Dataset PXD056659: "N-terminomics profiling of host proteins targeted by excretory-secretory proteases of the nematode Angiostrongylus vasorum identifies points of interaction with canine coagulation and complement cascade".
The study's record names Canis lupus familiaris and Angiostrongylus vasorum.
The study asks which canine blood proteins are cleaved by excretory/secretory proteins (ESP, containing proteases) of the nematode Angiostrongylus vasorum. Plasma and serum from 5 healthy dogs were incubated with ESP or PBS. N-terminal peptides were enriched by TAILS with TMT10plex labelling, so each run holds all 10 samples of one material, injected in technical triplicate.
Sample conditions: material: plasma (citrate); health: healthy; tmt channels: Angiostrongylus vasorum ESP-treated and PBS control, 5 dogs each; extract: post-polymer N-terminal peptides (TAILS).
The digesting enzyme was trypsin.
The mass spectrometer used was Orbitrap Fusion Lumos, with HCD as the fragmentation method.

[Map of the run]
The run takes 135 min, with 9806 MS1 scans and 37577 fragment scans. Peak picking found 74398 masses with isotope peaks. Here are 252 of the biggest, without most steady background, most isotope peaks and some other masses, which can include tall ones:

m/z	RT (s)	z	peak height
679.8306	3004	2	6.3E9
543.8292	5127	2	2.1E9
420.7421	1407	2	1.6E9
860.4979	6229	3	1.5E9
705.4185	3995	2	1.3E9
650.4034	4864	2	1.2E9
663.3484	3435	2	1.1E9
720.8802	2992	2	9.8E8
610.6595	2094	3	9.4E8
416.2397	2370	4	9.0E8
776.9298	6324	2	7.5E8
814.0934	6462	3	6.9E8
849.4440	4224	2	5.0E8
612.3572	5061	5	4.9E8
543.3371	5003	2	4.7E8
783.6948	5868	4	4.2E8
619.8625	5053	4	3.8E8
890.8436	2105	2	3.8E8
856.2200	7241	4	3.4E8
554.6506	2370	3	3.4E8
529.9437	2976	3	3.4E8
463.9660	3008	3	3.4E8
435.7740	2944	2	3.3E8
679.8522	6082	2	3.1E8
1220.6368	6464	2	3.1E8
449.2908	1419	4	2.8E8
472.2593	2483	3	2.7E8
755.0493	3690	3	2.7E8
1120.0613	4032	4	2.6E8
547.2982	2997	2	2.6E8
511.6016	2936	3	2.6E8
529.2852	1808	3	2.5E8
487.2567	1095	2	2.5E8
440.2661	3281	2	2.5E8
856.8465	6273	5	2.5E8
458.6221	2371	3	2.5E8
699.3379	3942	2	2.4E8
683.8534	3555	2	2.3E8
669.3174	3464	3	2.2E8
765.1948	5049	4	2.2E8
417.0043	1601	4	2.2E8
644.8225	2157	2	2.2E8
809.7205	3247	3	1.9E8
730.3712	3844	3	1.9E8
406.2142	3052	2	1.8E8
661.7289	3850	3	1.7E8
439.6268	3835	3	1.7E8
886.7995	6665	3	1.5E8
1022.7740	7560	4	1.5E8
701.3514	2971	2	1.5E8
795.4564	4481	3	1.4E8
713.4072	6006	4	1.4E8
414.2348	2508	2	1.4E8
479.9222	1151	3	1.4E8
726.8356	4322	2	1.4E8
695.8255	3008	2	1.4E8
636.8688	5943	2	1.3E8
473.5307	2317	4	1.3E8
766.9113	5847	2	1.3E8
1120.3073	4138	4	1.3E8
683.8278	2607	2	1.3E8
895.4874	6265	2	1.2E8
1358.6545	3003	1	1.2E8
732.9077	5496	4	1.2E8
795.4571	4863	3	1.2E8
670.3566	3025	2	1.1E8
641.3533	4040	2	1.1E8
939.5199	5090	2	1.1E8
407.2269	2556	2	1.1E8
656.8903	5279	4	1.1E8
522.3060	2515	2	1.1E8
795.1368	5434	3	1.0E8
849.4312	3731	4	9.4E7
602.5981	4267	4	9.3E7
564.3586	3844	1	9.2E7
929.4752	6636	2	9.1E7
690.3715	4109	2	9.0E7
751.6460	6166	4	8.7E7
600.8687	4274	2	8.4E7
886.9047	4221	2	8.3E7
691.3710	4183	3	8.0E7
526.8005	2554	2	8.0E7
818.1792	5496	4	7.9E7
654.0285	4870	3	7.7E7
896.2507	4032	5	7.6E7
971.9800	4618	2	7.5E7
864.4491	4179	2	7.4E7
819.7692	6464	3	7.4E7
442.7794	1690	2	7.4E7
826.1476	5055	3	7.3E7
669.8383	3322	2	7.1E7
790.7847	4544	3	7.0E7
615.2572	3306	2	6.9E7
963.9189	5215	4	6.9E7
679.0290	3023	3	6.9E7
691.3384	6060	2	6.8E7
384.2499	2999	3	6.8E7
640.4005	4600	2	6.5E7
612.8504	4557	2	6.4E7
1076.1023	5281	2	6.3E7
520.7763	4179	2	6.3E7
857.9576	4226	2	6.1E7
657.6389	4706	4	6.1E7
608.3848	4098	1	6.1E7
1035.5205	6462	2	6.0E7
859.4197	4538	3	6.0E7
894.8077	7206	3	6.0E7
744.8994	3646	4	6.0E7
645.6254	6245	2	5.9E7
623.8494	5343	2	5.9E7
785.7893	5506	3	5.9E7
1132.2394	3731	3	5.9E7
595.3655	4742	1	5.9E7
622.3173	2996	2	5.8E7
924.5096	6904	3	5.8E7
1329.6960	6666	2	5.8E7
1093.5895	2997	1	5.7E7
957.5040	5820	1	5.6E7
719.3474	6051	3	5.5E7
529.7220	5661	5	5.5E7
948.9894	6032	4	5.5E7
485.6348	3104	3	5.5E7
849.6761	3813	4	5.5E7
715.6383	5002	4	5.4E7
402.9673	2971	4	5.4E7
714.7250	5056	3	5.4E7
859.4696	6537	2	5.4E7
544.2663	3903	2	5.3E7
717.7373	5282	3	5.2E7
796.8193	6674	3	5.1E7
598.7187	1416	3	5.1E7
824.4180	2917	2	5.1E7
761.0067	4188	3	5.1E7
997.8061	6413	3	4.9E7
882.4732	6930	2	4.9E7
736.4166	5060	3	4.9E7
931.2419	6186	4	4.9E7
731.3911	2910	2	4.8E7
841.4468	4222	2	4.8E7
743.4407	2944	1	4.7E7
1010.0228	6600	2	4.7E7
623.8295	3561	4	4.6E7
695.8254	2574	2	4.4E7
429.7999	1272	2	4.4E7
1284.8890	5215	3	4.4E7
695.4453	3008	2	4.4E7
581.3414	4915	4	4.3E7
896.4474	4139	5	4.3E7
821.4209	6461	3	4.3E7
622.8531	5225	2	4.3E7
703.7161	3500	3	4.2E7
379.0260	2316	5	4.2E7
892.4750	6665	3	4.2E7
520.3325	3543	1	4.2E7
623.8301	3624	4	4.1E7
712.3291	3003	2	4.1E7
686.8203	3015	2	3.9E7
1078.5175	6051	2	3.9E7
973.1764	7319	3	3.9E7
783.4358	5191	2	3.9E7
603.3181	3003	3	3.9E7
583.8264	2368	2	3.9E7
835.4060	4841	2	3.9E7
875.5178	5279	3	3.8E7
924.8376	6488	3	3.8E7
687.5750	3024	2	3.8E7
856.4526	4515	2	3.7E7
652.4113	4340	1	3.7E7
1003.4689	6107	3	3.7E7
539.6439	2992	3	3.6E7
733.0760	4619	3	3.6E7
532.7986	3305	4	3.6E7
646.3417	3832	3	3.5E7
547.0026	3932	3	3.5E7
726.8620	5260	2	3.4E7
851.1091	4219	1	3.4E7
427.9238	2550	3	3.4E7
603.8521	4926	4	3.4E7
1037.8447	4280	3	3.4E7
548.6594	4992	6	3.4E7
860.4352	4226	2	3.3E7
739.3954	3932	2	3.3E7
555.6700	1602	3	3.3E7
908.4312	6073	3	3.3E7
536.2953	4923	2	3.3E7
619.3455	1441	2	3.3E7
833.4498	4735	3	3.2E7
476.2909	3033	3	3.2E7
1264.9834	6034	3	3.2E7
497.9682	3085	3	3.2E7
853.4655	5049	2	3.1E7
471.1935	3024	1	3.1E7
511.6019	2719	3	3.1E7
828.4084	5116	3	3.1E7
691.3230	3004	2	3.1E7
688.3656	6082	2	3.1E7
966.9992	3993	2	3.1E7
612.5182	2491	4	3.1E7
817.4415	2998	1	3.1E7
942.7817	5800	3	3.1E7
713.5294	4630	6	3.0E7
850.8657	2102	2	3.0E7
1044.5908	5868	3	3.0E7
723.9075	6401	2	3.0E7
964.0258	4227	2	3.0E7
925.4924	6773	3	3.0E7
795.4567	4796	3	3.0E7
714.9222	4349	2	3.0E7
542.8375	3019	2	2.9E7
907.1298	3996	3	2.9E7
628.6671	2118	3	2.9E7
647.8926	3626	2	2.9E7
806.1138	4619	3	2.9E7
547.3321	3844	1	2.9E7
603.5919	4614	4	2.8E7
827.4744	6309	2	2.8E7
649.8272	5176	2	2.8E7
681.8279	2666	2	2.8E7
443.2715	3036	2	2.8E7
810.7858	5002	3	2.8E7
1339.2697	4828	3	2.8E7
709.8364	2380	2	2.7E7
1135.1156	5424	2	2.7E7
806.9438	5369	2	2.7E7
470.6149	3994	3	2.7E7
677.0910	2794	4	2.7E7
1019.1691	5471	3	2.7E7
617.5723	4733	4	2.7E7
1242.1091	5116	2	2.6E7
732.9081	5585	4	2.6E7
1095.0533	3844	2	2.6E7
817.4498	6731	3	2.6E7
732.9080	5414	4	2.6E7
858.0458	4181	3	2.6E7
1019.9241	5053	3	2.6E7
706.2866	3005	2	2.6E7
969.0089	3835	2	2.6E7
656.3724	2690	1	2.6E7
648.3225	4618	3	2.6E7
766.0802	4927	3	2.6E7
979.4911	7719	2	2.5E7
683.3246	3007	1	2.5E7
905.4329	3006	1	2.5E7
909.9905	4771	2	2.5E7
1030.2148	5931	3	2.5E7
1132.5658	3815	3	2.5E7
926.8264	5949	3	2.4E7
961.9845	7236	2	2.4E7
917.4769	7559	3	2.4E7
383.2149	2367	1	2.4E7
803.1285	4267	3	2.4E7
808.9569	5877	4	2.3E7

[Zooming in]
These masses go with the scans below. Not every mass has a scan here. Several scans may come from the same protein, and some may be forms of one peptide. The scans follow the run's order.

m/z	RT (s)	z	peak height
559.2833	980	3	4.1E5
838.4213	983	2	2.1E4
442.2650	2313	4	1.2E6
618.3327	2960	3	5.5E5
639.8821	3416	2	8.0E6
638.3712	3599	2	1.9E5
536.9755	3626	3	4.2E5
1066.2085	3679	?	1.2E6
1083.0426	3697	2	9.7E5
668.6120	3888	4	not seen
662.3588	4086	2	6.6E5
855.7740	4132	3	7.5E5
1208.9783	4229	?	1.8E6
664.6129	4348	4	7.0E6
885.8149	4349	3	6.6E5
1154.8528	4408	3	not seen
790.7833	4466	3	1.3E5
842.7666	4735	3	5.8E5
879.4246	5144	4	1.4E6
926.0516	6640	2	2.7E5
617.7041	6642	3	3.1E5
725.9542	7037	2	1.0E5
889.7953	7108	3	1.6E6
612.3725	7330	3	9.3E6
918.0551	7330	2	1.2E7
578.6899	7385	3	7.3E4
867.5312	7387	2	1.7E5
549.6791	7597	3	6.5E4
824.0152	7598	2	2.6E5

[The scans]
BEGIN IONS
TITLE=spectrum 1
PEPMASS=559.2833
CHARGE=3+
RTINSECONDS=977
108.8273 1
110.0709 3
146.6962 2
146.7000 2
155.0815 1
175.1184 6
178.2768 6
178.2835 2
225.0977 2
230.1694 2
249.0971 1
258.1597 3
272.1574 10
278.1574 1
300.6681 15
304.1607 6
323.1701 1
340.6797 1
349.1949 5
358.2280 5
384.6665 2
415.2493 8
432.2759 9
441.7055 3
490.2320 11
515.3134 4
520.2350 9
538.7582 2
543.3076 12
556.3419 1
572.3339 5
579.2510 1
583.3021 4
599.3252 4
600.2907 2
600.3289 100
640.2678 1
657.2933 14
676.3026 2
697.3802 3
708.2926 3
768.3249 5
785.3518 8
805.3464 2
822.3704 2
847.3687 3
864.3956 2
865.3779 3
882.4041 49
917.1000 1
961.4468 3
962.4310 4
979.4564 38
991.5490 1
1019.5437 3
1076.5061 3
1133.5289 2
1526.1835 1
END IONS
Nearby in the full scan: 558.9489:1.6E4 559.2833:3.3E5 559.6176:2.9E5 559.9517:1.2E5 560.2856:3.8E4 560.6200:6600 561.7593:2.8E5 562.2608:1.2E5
Ion assignments: 110.0709 (immonium H), 155.0815 (int(GP)), 175.1184 (y1), 225.0977 (int(HS)), 230.1694 (cleaved tag), 304.1607 (y2), 323.1701 (int(PPQ)), 358.2280 (b1), 384.6665 (y6-17(2+)), 415.2493 (b2), 441.7055 (y7(2+)), 490.2320 (y8(2+)), 515.3134 (a3), 520.2350 (y4), 538.7582 (y9(2+)), 543.3076 (b3), 572.3339 (a4), 579.2510 (int(PQHSE)), 583.3021 (b4-17), 600.3289 (b4), 640.2678 (y5-17), 657.2933 (y5), 676.3026 (int(PPQHSE)), 697.3802 (b5), 708.2926 (int(PQHSEE)), 768.3249 (y6-17), 785.3518 (y6), 864.3956 (y7-18), 865.3779 (y7-17), 882.4041 (y7), 961.4468 (y8-18), 962.4310 (y8-17), 979.4564 (y8), 991.5490 (a8), 1019.5437 (b8), 1076.5061 (y9), 1133.5289 (y10)
Proposed sequence: [TMT6plex]-QGQGPPPQHSEER
P(correct): 99%
Protein: Histidine-rich glycoprotein (FETUB, A0A8C0NY37, Canis lupus)

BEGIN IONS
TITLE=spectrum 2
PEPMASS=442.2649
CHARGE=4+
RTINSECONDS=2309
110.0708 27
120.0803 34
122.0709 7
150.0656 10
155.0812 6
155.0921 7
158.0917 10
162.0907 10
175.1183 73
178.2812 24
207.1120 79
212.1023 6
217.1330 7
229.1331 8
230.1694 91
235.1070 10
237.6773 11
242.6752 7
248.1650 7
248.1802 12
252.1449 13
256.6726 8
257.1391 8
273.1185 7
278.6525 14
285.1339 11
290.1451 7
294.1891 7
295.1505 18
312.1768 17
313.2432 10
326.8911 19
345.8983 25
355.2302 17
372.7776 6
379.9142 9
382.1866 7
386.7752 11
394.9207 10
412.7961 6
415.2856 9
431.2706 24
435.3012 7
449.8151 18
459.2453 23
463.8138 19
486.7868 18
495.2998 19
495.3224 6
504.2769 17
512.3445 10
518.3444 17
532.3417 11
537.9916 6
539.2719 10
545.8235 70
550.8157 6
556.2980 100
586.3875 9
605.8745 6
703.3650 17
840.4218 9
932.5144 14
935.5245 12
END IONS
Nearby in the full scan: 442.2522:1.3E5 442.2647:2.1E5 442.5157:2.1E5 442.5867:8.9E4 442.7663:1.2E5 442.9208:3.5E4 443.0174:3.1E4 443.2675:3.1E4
Ion assignments: 110.0708 (immonium H), 120.0803 (immonium F), 155.0812 (b2), 158.0917 (y1-17), 175.1183 (y1), 212.1023 (b3), 230.1694 (cleaved tag), 278.6525 (y4(2+)), 295.1505 (y2-17), 312.1768 (y2), 355.2302 (b6(3+)), 382.1866 (int(HFP)), 459.2453 (y3), 463.8138 (b5(2+)), 532.3417 (b6(2+)), 537.9916 (y9(3+)), 539.2719 (y4-17), 556.2980 (y4), 605.8745 (b7(2+)), 703.3650 (y5), 840.4218 (y6)
Proposed sequence: GPGK[TMT6plex]K[TMT6plex]HFPFHR
P(correct): 99%
Protein: Histidine-rich glycoprotein (FETUB, A0A8C0NY37, Canis lupus)

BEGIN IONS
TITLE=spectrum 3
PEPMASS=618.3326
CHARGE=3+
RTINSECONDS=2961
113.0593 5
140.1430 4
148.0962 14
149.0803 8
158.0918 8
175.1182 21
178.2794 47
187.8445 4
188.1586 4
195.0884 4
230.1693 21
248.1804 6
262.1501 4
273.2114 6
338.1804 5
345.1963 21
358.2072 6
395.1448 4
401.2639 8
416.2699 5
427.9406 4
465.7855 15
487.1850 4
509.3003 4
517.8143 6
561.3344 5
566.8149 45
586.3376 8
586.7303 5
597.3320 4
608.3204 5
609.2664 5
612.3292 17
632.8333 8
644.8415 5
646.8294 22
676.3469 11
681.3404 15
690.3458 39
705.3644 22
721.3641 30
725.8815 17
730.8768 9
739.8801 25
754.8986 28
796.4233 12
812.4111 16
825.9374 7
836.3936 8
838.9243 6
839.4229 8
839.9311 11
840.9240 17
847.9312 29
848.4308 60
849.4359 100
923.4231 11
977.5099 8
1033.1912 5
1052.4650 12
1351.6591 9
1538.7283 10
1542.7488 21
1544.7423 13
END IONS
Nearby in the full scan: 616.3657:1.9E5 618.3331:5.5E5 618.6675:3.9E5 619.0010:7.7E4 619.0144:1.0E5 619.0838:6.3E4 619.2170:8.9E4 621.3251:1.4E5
Ion assignments: 158.0918 (y1-17), 175.1182 (y1), 230.1693 (cleaved tag), 262.1501 (y2), 345.1963 (b1), 358.2072 (y3-17), 401.2639 (b3(2+)), 416.2699 (a2), 465.7855 (b4(2+)), 509.3003 (b5(2+)), 561.3344 (y5), 566.8149 (b6(2+)), 612.3292 (prec-18(3+)), 646.8294 (b7(2+)), 681.3404 (b8-18(2+)), 690.3458 (b8(2+)), 705.3644 (y10(2+)), 721.3641 (y6), 730.8768 (b9-18(2+)), 739.8801 (b9(2+)), 754.8986 (y11(2+)), 796.4233 (b10(2+)), 836.3936 (y7), 839.9311 (b11(2+)), 923.4231 (y8), 1052.4650 (y9)
Proposed sequence: [TMT6plex]-DVK[TMT6plex]ESDC[Carbamidomethyl]SVLSR
P(correct): 99%
Protein: Histidine-rich glycoprotein (FETUB, A0A8C0NY37, Canis lupus)

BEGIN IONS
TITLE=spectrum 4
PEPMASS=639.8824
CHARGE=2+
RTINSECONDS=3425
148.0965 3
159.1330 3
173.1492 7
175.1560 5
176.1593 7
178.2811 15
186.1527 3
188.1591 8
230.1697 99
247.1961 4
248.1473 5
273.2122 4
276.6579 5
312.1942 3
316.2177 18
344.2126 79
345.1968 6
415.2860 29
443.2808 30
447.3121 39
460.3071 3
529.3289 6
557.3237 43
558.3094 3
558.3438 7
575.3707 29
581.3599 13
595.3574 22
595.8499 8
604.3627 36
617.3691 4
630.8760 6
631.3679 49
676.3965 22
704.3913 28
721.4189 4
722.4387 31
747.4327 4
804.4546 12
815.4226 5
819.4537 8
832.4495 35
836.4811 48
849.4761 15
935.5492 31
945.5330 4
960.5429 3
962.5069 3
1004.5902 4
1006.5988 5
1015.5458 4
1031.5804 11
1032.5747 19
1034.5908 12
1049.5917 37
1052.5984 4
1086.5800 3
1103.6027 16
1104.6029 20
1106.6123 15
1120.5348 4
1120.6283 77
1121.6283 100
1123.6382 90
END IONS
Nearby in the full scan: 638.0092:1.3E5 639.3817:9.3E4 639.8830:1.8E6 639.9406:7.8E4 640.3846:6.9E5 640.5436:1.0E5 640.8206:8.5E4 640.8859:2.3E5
Ion assignments: 230.1697 (cleaved tag), 316.2177 (a1), 344.2126 (b1), 415.2860 (a2), 443.2808 (b2), 447.3121 (y2), 529.3289 (a3), 557.3237 (b3), 558.3438 (y3-17), 575.3707 (y3), 630.8760 (prec-18(2+)), 631.3679 (prec-17(2+)), 676.3965 (a4), 704.3913 (b4), 722.4387 (y4), 804.4546 (a5), 815.4226 (b5-17), 819.4537 (y5-17), 832.4495 (b5), 836.4811 (y5), 935.5492 (y6)
Proposed sequence: [TMT6plex]-NVNFQAK[TMT6plex]
P(correct): 65%
Could also be: other 35%

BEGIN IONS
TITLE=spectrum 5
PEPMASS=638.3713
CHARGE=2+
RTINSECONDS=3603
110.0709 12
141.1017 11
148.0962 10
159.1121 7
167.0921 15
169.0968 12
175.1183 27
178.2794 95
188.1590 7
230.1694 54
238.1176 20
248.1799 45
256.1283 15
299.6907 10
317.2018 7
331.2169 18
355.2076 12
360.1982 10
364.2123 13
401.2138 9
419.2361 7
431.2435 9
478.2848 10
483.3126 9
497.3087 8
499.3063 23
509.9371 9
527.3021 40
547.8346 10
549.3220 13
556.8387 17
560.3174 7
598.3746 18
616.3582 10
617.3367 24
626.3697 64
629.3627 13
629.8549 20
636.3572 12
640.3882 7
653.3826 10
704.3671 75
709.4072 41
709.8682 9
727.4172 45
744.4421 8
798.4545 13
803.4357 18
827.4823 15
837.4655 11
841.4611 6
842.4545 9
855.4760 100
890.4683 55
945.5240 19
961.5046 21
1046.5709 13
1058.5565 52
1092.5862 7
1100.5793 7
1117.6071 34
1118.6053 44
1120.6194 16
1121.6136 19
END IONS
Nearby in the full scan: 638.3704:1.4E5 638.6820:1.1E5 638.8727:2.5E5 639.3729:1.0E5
Ion assignments: 230.1694 (cleaved tag), 331.2169 (b1), 355.2076 (y4-18(2+)), 364.2123 (y4(2+)), 478.2848 (b2), 497.3087 (b5(2+)), 547.8346 (b6(2+)), 549.3220 (b3), 629.3627 (prec-18(2+)), 629.8549 (prec-17(2+)), 636.3572 (b4), 640.3882 (y3), 709.4072 (y4-18), 727.4172 (y4), 798.4545 (y5), 945.5240 (y6)
Proposed sequence: [TMT6plex]-TFASK[TMT6plex]TY
P(correct): 98%
Protein: von Willebrand factor (VWF, Q28295, Canis lupus)

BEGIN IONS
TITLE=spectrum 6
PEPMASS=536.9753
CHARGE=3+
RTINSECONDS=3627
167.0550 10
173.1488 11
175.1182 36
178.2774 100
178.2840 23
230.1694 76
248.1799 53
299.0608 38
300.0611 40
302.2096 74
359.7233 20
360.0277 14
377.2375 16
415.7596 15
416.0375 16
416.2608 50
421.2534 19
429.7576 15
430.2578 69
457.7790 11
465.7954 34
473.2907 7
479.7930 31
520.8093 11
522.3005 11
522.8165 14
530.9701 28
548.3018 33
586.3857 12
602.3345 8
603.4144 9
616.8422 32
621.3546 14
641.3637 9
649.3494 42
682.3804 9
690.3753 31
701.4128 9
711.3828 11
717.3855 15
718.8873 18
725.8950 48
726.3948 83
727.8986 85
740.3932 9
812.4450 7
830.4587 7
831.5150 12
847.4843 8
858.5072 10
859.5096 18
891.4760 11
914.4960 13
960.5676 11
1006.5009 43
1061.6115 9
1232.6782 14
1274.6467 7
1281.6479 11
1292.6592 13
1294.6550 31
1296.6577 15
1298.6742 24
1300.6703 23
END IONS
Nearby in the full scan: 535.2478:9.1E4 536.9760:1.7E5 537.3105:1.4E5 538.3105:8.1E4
Ion assignments: 175.1182 (y1), 230.1694 (cleaved tag), 302.2096 (y3(2+)), 359.7233 (y4(2+)), 377.2375 (b1), 522.3005 (y7-18(2+)), 530.9701 (prec-18(3+)), 548.3018 (b3), 586.3857 (y3-17), 602.3345 (int(EDK[TMT6plex])), 603.4144 (y3), 616.8422 (y9(2+)), 621.3546 (a4), 649.3494 (b4), 682.3804 (b8(2+)), 701.4128 (y4-17), 830.4587 (y5-17), 847.4843 (y5), 891.4760 (b6), 960.5676 (y6), 1006.5009 (b7), 1061.6115 (y7), 1232.6782 (y9)
Proposed sequence: [TMT6plex]-FGNTLEDK[TMT6plex]AR
P(correct): 99%
Protein: Apolipoprotein C-I (APOC1, P56595, Canis lupus)

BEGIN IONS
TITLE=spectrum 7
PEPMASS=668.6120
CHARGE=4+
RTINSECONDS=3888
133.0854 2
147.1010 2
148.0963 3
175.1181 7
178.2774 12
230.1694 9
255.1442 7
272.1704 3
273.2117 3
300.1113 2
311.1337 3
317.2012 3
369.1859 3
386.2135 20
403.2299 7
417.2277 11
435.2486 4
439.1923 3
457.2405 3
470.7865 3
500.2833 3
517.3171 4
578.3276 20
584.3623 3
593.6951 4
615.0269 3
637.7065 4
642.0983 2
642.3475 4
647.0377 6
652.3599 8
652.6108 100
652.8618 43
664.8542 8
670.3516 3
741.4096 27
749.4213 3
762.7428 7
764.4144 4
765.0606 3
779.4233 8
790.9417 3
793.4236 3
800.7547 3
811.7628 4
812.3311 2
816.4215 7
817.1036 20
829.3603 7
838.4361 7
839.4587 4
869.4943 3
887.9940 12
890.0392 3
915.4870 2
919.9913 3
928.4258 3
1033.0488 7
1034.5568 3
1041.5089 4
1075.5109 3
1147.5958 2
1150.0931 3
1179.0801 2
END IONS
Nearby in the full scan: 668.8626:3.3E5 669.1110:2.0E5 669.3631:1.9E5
Ion assignments: 175.1181 (y1), 230.1694 (cleaved tag), 255.1442 (y2-17), 272.1704 (y2), 317.2012 (b1), 369.1859 (y3-17), 386.2135 (y3), 417.2277 (b5(2+)), 457.2405 (b6-17(2+)), 517.3171 (b3), 615.0269 (b12(3+)), 652.6108 (prec-64(4+)), 652.8618 (prec-64(4+) iso1), 749.4213 (y11(2+)), 762.7428 (b16(3+)), 800.7547 (b17(3+)), 812.3311 (y7-17), 816.4215 (b5-17), 829.3603 (y7), 887.9940 (y14-64(2+)), 919.9913 (y14(2+)), 928.4258 (y8), 1041.5089 (y9)
Proposed sequence: [TMT6plex]-SLSC[Carbamidomethyl]RPPM[Oxidation]VK[TMT6plex]LVC[Carbamidomethyl]PADNPR
P(correct): 98%
Protein: von Willebrand factor (VWF, Q28295, Canis lupus)

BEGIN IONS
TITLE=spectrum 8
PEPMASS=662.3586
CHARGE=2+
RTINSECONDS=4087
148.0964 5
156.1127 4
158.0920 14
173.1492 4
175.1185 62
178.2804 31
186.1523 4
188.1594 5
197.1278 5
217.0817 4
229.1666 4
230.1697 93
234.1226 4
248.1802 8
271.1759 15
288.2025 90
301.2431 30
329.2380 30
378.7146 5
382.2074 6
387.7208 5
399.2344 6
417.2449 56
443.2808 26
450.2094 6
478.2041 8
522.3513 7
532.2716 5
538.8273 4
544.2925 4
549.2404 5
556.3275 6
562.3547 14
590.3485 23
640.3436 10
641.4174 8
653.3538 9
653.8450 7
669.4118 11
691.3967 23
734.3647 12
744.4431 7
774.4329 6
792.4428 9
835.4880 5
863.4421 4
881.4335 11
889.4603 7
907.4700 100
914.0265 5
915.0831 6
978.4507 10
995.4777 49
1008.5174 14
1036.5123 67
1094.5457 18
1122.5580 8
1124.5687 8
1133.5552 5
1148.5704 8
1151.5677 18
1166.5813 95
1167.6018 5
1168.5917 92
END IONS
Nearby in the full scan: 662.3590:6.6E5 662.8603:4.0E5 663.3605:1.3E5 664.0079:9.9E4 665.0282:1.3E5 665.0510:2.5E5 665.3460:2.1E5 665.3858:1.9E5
Ion assignments: 158.0920 (y1-17), 175.1185 (y1), 217.0817 (int(TD)), 230.1697 (cleaved tag), 271.1759 (y2-17), 288.2025 (y2), 301.2431 (a1), 329.2380 (b1), 399.2344 (y3-18), 417.2449 (y3), 443.2808 (b2), 532.2716 (y4), 562.3547 (a3), 590.3485 (b3), 653.3538 (prec-18(2+)), 653.8450 (prec-17(2+)), 691.3967 (b4), 734.3647 (y6), 774.4329 (b5-18), 792.4428 (b5), 881.4335 (y7), 889.4603 (b6-18), 907.4700 (b6), 978.4507 (y8-17), 995.4777 (y8), 1008.5174 (a7), 1036.5123 (b7)
Proposed sequence: [TMT6plex]-VNFTTDEIR
P(correct): 99%
Protein: Tr-type G domain-containing protein (A0A0K0CZV4, Angiostrongylus cantonensis)

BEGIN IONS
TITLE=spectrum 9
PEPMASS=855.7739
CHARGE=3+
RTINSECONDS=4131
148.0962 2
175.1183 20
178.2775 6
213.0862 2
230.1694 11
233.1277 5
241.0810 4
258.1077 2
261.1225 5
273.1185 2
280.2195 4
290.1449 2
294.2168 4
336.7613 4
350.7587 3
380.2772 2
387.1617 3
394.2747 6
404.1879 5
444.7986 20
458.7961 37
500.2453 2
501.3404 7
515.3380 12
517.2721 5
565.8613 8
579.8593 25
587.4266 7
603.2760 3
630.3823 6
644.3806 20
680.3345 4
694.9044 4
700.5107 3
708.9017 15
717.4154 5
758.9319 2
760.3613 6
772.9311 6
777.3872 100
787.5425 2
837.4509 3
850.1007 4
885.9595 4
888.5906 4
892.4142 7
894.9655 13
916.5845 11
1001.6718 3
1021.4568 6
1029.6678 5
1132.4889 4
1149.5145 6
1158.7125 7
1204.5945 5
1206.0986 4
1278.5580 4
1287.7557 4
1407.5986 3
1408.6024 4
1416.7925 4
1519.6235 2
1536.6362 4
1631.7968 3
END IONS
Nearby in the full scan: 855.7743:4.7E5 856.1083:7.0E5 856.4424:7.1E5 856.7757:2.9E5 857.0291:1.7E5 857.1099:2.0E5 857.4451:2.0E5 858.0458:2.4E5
Ion assignments: 175.1183 (y1), 213.0862 (int(DP)), 230.1694 (cleaved tag), 233.1277 (int(PY-28)), 258.1077 (int(EQ)), 261.1225 (int(PY)), 273.1185 (y2-17), 290.1449 (y2), 294.2168 (b1(2+)), 350.7587 (b2(2+)), 387.1617 (y3-17), 394.2747 (b3(2+)), 404.1879 (y3), 458.7961 (b4(2+)), 500.2453 (y4-17), 515.3380 (b5(2+)), 517.2721 (y4), 579.8593 (b6(2+)), 587.4266 (b1), 603.2760 (int(PYLND)), 644.3806 (b7(2+)), 680.3345 (y5), 700.5107 (b2), 708.9017 (b8(2+)), 760.3613 (y6-17), 772.9311 (b9(2+)), 777.3872 (y6), 787.5425 (b3), 837.4509 (b10(2+)), 850.1007 (prec-17(3+)), 885.9595 (b11-18(2+)), 888.5906 (a4), 892.4142 (y7), 894.9655 (b11(2+)), 916.5845 (b4), 1001.6718 (a5), 1021.4568 (y8), 1029.6678 (b5), 1132.4889 (y9-17), 1149.5145 (y9), 1158.7125 (b6), 1278.5580 (y10), 1287.7557 (b7), 1407.5986 (y11), 1408.6024 (y11 iso1), 1416.7925 (b8), 1519.6235 (y12-17), 1536.6362 (y12)
Proposed sequence: [TMT6plex]-K[TMT6plex]ISEIEEEQEDPYLNDR
P(correct): 99%
Protein: Fibulin-1 (FBLN1, A0A8P0P8W2, Canis lupus)

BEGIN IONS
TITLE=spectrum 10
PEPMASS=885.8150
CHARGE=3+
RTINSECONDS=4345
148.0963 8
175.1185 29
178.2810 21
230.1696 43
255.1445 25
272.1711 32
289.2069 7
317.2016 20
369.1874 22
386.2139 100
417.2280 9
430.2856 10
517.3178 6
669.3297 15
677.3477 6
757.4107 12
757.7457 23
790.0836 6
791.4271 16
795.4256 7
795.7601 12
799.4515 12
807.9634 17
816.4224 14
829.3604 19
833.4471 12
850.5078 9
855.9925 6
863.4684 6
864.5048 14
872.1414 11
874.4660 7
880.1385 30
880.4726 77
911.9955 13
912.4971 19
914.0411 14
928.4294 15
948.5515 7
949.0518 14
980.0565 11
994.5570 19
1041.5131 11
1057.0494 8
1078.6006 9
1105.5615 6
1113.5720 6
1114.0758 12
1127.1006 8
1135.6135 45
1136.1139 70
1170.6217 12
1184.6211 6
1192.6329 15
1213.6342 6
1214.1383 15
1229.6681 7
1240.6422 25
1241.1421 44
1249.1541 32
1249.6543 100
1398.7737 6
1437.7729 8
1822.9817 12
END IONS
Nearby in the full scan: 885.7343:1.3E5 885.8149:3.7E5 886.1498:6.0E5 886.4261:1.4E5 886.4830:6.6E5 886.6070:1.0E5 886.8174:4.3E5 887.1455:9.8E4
Compared with scan 7, this peptide measures about 16.00 Da lighter. Shared peaks include that scan's b3, b5(2+), y1, y2, y3, y7, y8 and y9. Moved by the same mass, divided by the ion's charge: that scan's y14(2+) to 911.9955.
Ion assignments: 175.1185 (y1), 230.1696 (cleaved tag), 255.1445 (y2-17), 272.1711 (y2), 289.2069 (a1), 317.2016 (b1), 369.1874 (y3-17), 386.2139 (y3), 417.2280 (b5(2+)), 430.2856 (b2), 517.3178 (b3), 669.3297 (y6), 677.3477 (b4), 799.4515 (b10-17(2+)), 807.9634 (b10(2+)), 816.4224 (b5-17), 829.3604 (y7), 833.4471 (b5), 855.9925 (b11-17(2+)), 863.4684 (y13(2+)), 864.5048 (b11(2+)), 880.1385 (prec-17(3+)), 880.4726 (prec-17(3+) iso1), 911.9955 (y14(2+)), 912.4971 (b6-18), 914.0411 (b12(2+)), 928.4294 (y8), 1041.5131 (y9), 1113.5720 (y17(2+)), 1114.0758 (y17(2+) iso1), 1127.1006 (b16-17(2+)), 1135.6135 (b16(2+)), 1136.1139 (b16(2+) iso1), 1192.6329 (b17(2+)), 1240.6422 (b9-17), 1398.7737 (y10), 1822.9817 (y14)
Proposed sequence: [TMT6plex]-SLSC[Carbamidomethyl]RPPMVK[TMT6plex]LVC[Carbamidomethyl]PADNPR
P(correct): 99%
Protein: von Willebrand factor (VWF, Q28295, Canis lupus)

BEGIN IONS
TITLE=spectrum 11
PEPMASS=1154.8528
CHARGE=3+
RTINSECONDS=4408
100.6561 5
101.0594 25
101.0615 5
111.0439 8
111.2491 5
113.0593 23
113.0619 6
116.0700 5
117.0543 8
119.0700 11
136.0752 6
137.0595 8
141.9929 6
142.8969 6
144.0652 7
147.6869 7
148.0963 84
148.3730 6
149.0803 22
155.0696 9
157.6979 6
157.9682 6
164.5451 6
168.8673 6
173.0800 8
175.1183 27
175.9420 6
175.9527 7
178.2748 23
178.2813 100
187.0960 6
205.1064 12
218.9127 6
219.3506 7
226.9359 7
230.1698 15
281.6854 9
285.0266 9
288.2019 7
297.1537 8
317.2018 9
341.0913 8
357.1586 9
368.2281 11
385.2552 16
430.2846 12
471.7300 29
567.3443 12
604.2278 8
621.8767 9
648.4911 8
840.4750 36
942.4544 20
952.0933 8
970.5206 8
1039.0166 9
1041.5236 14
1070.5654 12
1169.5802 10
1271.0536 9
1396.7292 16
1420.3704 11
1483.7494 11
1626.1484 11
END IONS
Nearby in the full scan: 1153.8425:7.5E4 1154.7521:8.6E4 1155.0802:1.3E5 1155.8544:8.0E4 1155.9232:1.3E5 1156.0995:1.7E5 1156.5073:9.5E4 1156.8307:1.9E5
Ion assignments: 175.1183 (y1), 230.1698 (cleaved tag), 288.2019 (y2), 317.2018 (b1), 357.1586 (int(PMQ)), 368.2281 (y3-17), 385.2552 (y3), 430.2846 (b2), 471.7300 (b6(2+)), 567.3443 (b3), 840.4750 (y7), 942.4544 (b6), 1041.5236 (b7), 1070.5654 (y9), 1169.5802 (b8), 1396.7292 (y12), 1483.7494 (y13)
Proposed sequence: [TMT6plex]-SIHMEDVQDQC[Carbamidomethyl]SC[Carbamidomethyl]C[Carbamidomethyl]SPTQTEPMQVPLR
P(correct): 99%
Protein: von Willebrand factor (VWF, Q28295, Canis lupus)

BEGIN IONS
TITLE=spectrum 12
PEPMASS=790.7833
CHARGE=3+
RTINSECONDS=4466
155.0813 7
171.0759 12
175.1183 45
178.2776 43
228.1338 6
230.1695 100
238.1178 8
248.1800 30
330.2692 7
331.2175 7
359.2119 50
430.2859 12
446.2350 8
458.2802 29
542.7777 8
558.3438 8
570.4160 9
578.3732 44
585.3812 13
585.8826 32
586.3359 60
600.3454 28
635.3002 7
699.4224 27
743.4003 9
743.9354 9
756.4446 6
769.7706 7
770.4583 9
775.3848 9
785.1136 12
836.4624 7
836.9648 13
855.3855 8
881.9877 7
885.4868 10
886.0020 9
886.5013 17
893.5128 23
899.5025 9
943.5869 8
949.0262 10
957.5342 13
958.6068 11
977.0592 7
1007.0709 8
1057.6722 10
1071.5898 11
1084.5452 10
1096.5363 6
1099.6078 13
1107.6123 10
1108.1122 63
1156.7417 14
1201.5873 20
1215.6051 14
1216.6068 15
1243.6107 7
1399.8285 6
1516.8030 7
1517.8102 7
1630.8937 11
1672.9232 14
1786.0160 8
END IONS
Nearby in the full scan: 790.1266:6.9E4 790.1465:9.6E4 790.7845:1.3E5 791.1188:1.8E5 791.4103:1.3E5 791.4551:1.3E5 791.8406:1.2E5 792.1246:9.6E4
Ion assignments: 175.1183 (y1), 230.1695 (cleaved tag), 331.2175 (a1), 359.2119 (b1), 430.2859 (a2), 458.2802 (b2), 558.3438 (a3), 570.4160 (int(LVK[TMT6plex])), 585.3812 (y9(2+)), 586.3359 (b3), 600.3454 (y6), 699.4224 (b4), 756.4446 (b5), 785.1136 (prec-17(3+)), 836.4624 (y15(2+)), 836.9648 (y15(2+) iso1), 885.4868 (b6), 886.0020 (b13(2+)), 886.5013 (b13(2+) iso1), 1201.5873 (b10)
Proposed sequence: [TMT6plex]-EVQLGESGGDLVK[TMT6plex]PAGSLR
P(correct): 75%
Could also be: other 25%

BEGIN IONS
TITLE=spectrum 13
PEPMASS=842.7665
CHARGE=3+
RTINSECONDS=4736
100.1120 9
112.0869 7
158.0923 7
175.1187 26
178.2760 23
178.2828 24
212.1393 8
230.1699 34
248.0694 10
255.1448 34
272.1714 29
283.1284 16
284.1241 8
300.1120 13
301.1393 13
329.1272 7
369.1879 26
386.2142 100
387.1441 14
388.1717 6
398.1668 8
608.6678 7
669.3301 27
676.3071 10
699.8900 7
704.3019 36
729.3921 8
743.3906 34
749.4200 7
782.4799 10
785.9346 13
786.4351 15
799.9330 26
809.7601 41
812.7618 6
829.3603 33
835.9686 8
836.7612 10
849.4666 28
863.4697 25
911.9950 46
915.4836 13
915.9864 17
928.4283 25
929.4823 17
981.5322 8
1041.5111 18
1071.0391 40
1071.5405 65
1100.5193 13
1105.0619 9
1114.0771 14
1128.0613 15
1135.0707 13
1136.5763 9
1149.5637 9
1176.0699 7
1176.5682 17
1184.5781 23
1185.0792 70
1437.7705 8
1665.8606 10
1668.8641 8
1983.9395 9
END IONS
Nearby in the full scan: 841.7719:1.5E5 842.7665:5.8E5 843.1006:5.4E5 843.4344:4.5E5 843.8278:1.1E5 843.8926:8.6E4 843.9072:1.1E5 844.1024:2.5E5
Ion assignments: 112.0869 (immonium R-17), 158.0923 (y1-17), 175.1187 (y1), 230.1699 (cleaved tag), 248.0694 (int(SC[Carbamidomethyl])), 255.1448 (y2-17), 272.1714 (y2), 284.1241 (int(PAD)), 329.1272 (int(C[Carbamidomethyl]PA)), 369.1879 (y3-17), 386.2142 (y3), 398.1668 (int(PADN)), 669.3301 (y6), 743.3906 (b10(2+)), 799.9330 (b11(2+)), 829.3603 (y7), 836.7612 (prec-18(3+)), 849.4666 (b12(2+)), 928.4283 (y8), 929.4823 (b13(2+)), 1041.5111 (y9), 1071.0391 (b16(2+)), 1071.5405 (b16(2+) iso1), 1128.0613 (b17(2+))
Proposed sequence: [TMT6plex]-SLSC[Carbamidomethyl]RPPMVK[Succinyl]LVC[Carbamidomethyl]PADNPR
P(correct): 25%
Could also be: other 75%
Protein: von Willebrand factor (VWF, Q28295, Canis lupus), if the peptide is right

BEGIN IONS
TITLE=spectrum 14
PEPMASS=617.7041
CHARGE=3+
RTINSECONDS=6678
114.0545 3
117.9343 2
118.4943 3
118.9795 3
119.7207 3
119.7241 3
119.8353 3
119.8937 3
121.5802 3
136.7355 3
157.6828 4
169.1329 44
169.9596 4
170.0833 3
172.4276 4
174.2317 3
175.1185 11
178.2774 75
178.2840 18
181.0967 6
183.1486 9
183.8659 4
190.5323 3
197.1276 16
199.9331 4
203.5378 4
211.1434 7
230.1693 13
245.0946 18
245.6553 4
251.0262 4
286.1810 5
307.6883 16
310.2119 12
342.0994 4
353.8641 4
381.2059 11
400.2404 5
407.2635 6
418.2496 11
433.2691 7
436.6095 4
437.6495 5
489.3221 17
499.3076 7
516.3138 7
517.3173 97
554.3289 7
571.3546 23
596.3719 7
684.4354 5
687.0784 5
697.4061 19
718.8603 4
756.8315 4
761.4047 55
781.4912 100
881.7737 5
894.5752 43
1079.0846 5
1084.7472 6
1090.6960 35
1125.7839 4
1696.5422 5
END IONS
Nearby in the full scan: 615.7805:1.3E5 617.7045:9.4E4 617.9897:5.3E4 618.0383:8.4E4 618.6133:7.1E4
Ion assignments: 169.1329 (int(VP-28)), 175.1185 (y1), 183.1486 (int(LP-28)), 197.1276 (int(VP)), 211.1434 (int(LP)), 230.1693 (cleaved tag), 245.0946 (int(PM[Oxidation])), 286.1810 (y5(2+)), 310.2119 (int(PVL)), 400.2404 (b2-18), 407.2635 (int(PVLP)), 418.2496 (b2), 489.3221 (a3), 499.3076 (b3-18), 517.3173 (b3), 554.3289 (y5-17), 571.3546 (y5), 596.3719 (prec-64(3+)), 684.4354 (y6), 697.4061 (b5-64), 761.4047 (b5), 781.4912 (y7), 894.5752 (y8), 1090.6960 (y10)
Proposed sequence: [TMT6plex]-TSVPM[Oxidation]PVLPLPVLSR
P(correct): 99%
Protein: Histidine-rich glycoprotein (FETUB, A0A8C0NY37, Canis lupus)

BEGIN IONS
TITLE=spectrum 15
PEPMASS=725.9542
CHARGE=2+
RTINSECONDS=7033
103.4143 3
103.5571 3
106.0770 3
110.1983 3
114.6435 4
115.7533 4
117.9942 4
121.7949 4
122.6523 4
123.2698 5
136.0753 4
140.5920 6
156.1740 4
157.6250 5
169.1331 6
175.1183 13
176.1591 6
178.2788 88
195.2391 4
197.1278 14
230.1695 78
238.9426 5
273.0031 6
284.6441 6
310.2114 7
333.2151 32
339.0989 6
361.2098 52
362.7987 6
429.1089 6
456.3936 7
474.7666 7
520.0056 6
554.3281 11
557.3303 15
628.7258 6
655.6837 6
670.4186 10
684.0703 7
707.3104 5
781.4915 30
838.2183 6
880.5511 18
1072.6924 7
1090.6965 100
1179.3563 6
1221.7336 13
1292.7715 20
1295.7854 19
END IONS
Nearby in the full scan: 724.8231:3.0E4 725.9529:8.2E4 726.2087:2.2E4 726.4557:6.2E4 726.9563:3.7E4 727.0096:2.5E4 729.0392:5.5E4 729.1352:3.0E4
Compared with scan 14, this peptide measures about 400.20 Da lighter. The peaks in common include that scan's y1, y7 and y10. Moved by the same mass: that scan's b5 to 361.2098 (b1 here).
Ion assignments: 169.1331 (int(PV-28)), 175.1183 (y1), 197.1278 (int(PV)), 230.1695 (cleaved tag), 310.2114 (int(PVL)), 333.2151 (a1), 361.2098 (b1), 554.3281 (y5-17), 557.3303 (b3), 670.4186 (b4), 781.4915 (y7), 880.5511 (b6), 1072.6924 (y10-18), 1090.6965 (y10)
Proposed sequence: [TMT6plex]-MPVLPLPVLSR
P(correct): 99%
Protein: Histidine-rich glycoprotein (FETUB, A0A8C0NY37, Canis lupus)

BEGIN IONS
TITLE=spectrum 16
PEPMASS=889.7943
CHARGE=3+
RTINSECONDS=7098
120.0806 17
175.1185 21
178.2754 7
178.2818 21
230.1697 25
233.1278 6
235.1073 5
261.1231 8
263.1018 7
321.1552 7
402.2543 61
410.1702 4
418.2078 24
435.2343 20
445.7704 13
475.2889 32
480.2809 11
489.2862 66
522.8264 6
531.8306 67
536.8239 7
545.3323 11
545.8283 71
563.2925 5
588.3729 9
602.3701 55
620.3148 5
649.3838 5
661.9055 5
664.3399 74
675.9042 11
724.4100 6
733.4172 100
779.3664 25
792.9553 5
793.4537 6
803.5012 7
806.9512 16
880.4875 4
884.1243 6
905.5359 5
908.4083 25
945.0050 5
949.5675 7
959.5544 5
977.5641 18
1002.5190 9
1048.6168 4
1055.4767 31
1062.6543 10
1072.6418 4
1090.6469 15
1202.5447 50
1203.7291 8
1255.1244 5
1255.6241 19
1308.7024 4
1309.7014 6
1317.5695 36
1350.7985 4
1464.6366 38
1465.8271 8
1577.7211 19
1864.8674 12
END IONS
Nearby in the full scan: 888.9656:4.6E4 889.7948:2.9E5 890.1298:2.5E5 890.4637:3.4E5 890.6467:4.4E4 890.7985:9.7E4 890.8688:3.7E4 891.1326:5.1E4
Ion assignments: 120.0806 (immonium F), 175.1185 (y1), 230.1697 (cleaved tag), 233.1278 (int(PY-28)), 235.1073 (int(FD-28)), 261.1231 (int(PY)), 263.1018 (int(FD)), 321.1552 (y2-17), 402.2543 (b3(2+)), 410.1702 (int(FDF)), 418.2078 (y3-17), 435.2343 (y3), 445.7704 (b4(2+)), 480.2809 (b5-18(2+)), 489.2862 (b5(2+)), 536.8239 (b6-18(2+)), 545.8283 (b6(2+)), 563.2925 (y4), 602.3701 (b7(2+)), 664.3399 (y5), 675.9042 (b8(2+)), 724.4100 (b9-18(2+)), 733.4172 (b9(2+)), 779.3664 (y6), 803.5012 (b3), 806.9512 (b10(2+)), 880.4875 (b11(2+)), 884.1243 (prec-17(3+)), 908.4083 (y7), 945.0050 (b12(2+)), 949.5675 (a5), 959.5544 (b5-18), 977.5641 (b5), 1002.5190 (b13(2+)), 1055.4767 (y8), 1062.6543 (a6), 1072.6418 (b6-18), 1090.6469 (b6), 1202.5447 (y9), 1203.7291 (b7), 1317.5695 (y10), 1350.7985 (b8), 1464.6366 (y11), 1465.8271 (b9), 1577.7211 (y12), 1864.8674 (y15)
Proposed sequence: [TMT6plex]-TK[TMT6plex]DSSILFDFFEDTQPYR
P(correct): 99%
Protein: Histidine-rich glycoprotein (FETUB, A0A8C0NY37, Canis lupus)

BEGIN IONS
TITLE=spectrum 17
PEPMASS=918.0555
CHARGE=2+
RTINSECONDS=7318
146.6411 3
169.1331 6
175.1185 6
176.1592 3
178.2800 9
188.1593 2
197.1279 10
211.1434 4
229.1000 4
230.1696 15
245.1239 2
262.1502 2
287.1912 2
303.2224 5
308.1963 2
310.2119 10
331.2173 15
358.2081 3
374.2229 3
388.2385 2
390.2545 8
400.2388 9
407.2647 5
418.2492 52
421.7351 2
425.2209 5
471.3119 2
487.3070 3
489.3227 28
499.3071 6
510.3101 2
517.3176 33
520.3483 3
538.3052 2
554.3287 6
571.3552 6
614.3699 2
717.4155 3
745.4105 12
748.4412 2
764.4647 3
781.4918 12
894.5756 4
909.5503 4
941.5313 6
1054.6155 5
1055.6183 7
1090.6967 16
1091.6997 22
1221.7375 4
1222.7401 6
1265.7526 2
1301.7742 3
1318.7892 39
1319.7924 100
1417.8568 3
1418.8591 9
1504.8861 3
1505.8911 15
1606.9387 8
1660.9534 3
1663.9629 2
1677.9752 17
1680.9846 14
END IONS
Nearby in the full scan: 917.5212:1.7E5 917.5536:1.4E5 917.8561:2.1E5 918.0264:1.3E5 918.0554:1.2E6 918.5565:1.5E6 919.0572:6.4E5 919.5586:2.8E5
Against scan 14, this peptide measures about 15.99 Da lighter. Shared peaks include scan 14's b2, b3, y1, y5, y7, y8 and y10. Moved by the same mass: that scan's b5 to 745.4105.
Ion assignments: 169.1331 (int(VP-28)), 175.1185 (y1), 197.1279 (int(VP)), 211.1434 (int(LP)), 229.1000 (int(PM)), 230.1696 (cleaved tag), 245.1239 (y2-17), 262.1502 (y2), 303.2224 (a1), 308.1963 (int(PLP)), 310.2119 (int(PVL)), 331.2173 (b1), 358.2081 (y3-17), 390.2545 (a2), 400.2388 (b2-18), 407.2647 (int(PVLP)), 418.2492 (b2), 425.2209 (int(VPMP)), 489.3227 (a3), 499.3071 (b3-18), 517.3176 (b3), 520.3483 (int(PVLPL)), 538.3052 (int(PMPVL)), 554.3287 (y5-17), 571.3552 (y5), 614.3699 (b4), 717.4155 (a5), 745.4105 (b5), 764.4647 (y7-17), 781.4918 (y7), 894.5756 (y8), 941.5313 (b7), 1054.6155 (b8), 1090.6967 (y10), 1221.7375 (y11), 1301.7742 (y12-17), 1318.7892 (y12), 1417.8568 (y13), 1504.8861 (y14)
Proposed sequence: [TMT6plex]-TSVPMPVLPLPVLSR
P(correct): 99%
Protein: Histidine-rich glycoprotein (FETUB, A0A8C0NY37, Canis lupus)

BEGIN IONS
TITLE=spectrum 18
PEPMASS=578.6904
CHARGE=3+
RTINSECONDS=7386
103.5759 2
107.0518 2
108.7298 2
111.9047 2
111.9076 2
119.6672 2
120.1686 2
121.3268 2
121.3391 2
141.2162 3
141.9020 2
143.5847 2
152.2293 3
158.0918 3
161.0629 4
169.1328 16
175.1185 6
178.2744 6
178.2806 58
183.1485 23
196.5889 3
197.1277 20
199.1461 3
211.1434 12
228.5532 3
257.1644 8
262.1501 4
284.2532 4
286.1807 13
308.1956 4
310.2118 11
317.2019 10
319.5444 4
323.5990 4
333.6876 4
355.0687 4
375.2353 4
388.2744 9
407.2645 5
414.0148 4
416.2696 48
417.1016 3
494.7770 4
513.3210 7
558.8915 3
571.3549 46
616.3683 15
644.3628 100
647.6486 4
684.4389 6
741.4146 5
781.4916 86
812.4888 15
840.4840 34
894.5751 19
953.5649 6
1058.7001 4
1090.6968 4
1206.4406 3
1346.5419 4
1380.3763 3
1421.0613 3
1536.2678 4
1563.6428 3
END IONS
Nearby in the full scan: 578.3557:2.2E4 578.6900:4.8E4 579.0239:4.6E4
Compared with scan 17, this peptide measures about 101.05 Da lighter. Shared peaks include scan 17's y1, y2, y5, y7, y8 and y10. Shifted by that mass: that scan's b2 to 317.2019 (b1 here), b3 to 416.2696 (b2 here), b4 to 513.3210 (b3 here), b5 to 644.3628 (b4 here), b7 to 840.4840 (b6 here).
Ion assignments: 158.0918 (y1-17), 169.1328 (int(VP-28)), 175.1185 (y1), 183.1485 (int(LP-28)), 197.1277 (int(VP)), 211.1434 (int(LP)), 262.1501 (y2), 286.1807 (y5(2+)), 308.1956 (int(PLP)), 310.2118 (int(PVL)), 317.2019 (b1), 375.2353 (y3), 388.2744 (a2), 407.2645 (int(PVLP)), 416.2696 (b2), 513.3210 (b3), 571.3549 (y5), 616.3683 (a4), 644.3628 (b4), 684.4389 (y6), 741.4146 (b5), 781.4916 (y7), 812.4888 (a6), 840.4840 (b6), 894.5751 (y8), 953.5649 (b7), 1090.6968 (y10)
Proposed sequence: [TMT6plex]-SVPMPVLPLPVLSR
P(correct): 99%
Protein: Histidine-rich glycoprotein (FETUB, A0A8C0NY37, Canis lupus)

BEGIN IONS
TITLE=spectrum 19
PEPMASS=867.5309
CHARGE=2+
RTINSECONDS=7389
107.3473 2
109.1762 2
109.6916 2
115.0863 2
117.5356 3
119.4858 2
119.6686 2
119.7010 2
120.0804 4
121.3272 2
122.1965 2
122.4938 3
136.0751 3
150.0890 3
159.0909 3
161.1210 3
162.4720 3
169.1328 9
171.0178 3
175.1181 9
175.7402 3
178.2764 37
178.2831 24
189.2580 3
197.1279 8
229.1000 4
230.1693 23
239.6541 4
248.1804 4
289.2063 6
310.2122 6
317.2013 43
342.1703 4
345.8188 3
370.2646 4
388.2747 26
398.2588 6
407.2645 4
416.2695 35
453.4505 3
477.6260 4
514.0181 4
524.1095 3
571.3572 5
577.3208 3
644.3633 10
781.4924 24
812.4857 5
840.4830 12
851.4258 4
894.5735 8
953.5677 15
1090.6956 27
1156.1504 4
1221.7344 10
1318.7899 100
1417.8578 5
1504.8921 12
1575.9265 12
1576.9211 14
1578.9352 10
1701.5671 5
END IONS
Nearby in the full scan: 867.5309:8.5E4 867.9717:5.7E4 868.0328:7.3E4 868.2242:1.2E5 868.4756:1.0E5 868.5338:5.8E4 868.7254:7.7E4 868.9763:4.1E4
The same neutral mass as scan 18, in a different charge state and at about the same time. Recurring here: scan 18's b4, b6, b7, y1, y5, y7, y8 and y10.
Ion assignments: 169.1328 (int(VP-28)), 175.1181 (y1), 197.1279 (int(VP)), 229.1000 (int(PM)), 230.1693 (cleaved tag), 289.2063 (a1), 310.2122 (int(PVL)), 317.2013 (b1), 388.2747 (a2), 398.2588 (b2-18), 407.2645 (int(PVLP)), 416.2695 (b2), 571.3572 (y5), 644.3633 (b4), 781.4924 (y7), 812.4857 (a6), 840.4830 (b6), 894.5735 (y8), 953.5677 (b7), 1090.6956 (y10), 1221.7344 (y11), 1318.7899 (y12), 1417.8578 (y13)
Proposed sequence: [TMT6plex]-SVPMPVLPLPVLSR
P(correct): 99%
Protein: Histidine-rich glycoprotein (FETUB, A0A8C0NY37, Canis lupus)

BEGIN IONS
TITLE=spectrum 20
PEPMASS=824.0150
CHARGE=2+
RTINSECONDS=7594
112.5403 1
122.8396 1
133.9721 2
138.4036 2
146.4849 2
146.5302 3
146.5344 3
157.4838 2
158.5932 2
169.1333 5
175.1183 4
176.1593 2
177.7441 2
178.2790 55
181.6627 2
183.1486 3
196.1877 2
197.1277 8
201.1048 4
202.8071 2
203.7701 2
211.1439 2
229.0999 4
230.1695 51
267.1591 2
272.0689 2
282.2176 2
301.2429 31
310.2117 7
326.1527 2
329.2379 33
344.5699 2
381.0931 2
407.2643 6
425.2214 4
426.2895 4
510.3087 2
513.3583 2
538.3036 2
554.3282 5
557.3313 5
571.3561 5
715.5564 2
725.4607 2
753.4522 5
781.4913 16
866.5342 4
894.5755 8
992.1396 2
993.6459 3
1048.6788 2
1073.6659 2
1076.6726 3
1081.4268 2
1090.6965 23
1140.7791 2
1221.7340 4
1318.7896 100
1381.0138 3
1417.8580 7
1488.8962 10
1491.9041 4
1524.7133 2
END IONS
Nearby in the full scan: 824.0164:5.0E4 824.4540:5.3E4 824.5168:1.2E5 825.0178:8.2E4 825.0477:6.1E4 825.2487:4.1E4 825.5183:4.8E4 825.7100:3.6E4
Against scan 19, this peptide measures about 87.03 Da lighter. Shared peaks include that scan's y1, y5, y7, y8, y10, y11 and y12. Moved by the same mass: scan 19's b2 to 329.2379 (b1 here), b4 to 557.3313 (b3 here), b6 to 753.4522 (b5 here), b7 to 866.5342 (b6 here).
Ion assignments: 169.1333 (int(PV-28)), 175.1183 (y1), 183.1486 (int(LP-28)), 197.1277 (int(PV)), 201.1048 (int(PM-28)), 211.1439 (int(LP)), 229.0999 (int(PM)), 230.1695 (cleaved tag), 301.2429 (a1), 310.2117 (int(PVL)), 326.1527 (int(PMP)), 329.2379 (b1), 407.2643 (int(PVLP)), 425.2214 (int(PMPV)), 426.2895 (b2), 538.3036 (int(PMPVL)), 554.3282 (y5-17), 557.3313 (b3), 571.3561 (y5), 725.4607 (a5), 753.4522 (b5), 781.4913 (y7), 866.5342 (b6), 894.5755 (y8), 993.6459 (y9), 1048.6788 (a8), 1073.6659 (y10-17), 1076.6726 (b8), 1090.6965 (y10), 1221.7340 (y11), 1318.7896 (y12)
Proposed sequence: [TMT6plex]-VPMPVLPLPVLSR
P(correct): 99%
Protein: Histidine-rich glycoprotein (FETUB, A0A8C0NY37, Canis lupus)

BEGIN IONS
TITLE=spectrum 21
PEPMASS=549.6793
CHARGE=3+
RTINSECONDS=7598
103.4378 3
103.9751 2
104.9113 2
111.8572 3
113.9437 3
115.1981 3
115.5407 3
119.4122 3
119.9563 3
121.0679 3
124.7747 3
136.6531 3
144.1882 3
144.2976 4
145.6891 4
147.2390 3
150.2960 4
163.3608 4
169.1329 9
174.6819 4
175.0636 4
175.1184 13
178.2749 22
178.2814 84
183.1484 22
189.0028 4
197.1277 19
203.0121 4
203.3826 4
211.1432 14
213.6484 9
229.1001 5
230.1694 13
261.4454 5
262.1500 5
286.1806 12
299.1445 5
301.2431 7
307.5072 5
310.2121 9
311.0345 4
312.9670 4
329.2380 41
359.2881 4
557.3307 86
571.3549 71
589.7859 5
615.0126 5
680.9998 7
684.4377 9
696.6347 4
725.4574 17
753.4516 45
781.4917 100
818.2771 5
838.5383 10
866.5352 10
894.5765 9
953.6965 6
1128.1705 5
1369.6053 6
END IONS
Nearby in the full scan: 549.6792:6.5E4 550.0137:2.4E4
Same neutral mass as scan 20, at another charge and at about the same time. The peaks in common include that scan's b1, b3, b5, b6, y1, y5, y7 and y8.
Ion assignments: 169.1329 (int(PV-28)), 175.1184 (y1), 183.1484 (int(LP-28)), 197.1277 (int(PV)), 211.1432 (int(LP)), 229.1001 (int(PM)), 230.1694 (cleaved tag), 262.1500 (y2), 286.1806 (y5(2+)), 301.2431 (a1), 310.2121 (int(PVL)), 329.2380 (b1), 557.3307 (b3), 571.3549 (y5), 684.4377 (y6), 725.4574 (a5), 753.4516 (b5), 781.4917 (y7), 838.5383 (a6), 866.5352 (b6), 894.5765 (y8)
Proposed sequence: [TMT6plex]-VPMPVLPLPVLSR
P(correct): 99%
Protein: Histidine-rich glycoprotein (FETUB, A0A8C0NY37, Canis lupus)

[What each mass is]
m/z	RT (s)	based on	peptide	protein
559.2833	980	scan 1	[TMT6plex]-QGQGPPPQHSEER	FETUB
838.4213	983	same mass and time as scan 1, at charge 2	[TMT6plex]-QGQGPPPQHSEER	FETUB
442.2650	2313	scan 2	GPGK[TMT6plex]K[TMT6plex]HFPFHR	FETUB
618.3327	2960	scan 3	[TMT6plex]-DVK[TMT6plex]ESDC[Carbamidomethyl]SVLSR	FETUB
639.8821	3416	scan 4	[TMT6plex]-NVNFQAK[TMT6plex] (uncertain)	-
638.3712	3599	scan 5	[TMT6plex]-TFASK[TMT6plex]TY	VWF
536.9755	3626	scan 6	[TMT6plex]-FGNTLEDK[TMT6plex]AR	APOC1
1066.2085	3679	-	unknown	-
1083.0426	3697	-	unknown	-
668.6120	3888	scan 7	[TMT6plex]-SLSC[Carbamidomethyl]RPPM[Oxidation]VK[TMT6plex]LVC[Carbamidomethyl]PADNPR	VWF
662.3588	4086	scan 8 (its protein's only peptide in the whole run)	[TMT6plex]-VNFTTDEIR	Tr-type G domain-containing protein (A0A0K0CZV4) (rests on one peptide)
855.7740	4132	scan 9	[TMT6plex]-K[TMT6plex]ISEIEEEQEDPYLNDR	FBLN1
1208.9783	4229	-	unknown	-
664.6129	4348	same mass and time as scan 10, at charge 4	[TMT6plex]-SLSC[Carbamidomethyl]RPPMVK[TMT6plex]LVC[Carbamidomethyl]PADNPR	VWF
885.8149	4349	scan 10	[TMT6plex]-SLSC[Carbamidomethyl]RPPMVK[TMT6plex]LVC[Carbamidomethyl]PADNPR	VWF
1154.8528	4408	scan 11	[TMT6plex]-SIHMEDVQDQC[Carbamidomethyl]SC[Carbamidomethyl]C[Carbamidomethyl]SPTQTEPMQVPLR	VWF
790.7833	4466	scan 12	[TMT6plex]-EVQLGESGGDLVK[TMT6plex]PAGSLR (uncertain)	-
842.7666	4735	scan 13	[TMT6plex]-SLSC[Carbamidomethyl]RPPMVK[Succinyl]LVC[Carbamidomethyl]PADNPR (only a guess)	VWF, if the peptide is right
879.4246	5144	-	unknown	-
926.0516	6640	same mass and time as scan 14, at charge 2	[TMT6plex]-TSVPM[Oxidation]PVLPLPVLSR	FETUB
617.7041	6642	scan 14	[TMT6plex]-TSVPM[Oxidation]PVLPLPVLSR	FETUB
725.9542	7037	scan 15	[TMT6plex]-MPVLPLPVLSR	FETUB
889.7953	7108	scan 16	[TMT6plex]-TK[TMT6plex]DSSILFDFFEDTQPYR	FETUB
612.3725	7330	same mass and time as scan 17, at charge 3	[TMT6plex]-TSVPMPVLPLPVLSR	FETUB
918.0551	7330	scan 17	[TMT6plex]-TSVPMPVLPLPVLSR	FETUB
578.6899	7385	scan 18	[TMT6plex]-SVPMPVLPLPVLSR	FETUB
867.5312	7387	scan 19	[TMT6plex]-SVPMPVLPLPVLSR	FETUB
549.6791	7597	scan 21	[TMT6plex]-VPMPVLPLPVLSR	FETUB
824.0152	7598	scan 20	[TMT6plex]-VPMPVLPLPVLSR	FETUB

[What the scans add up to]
- Scans 1, 2, 3, 14, 15, 16, 17, 18, 19, 20 and 21: 8 peptides of Histidine-rich glycoprotein (FETUB, A0A8C0NY37, Canis lupus). These scans cover residues 19-33, 242-253, 308-325 and 574-597 of its 670 residues.
- Scans 5, 7, 10 and 11: 3 peptides of von Willebrand factor (VWF, Q28295, Canis lupus). These scans cover residues 764-782, 2076-2082 and 2761-2787 of its 2813 residues. Scan 13 may belong here too.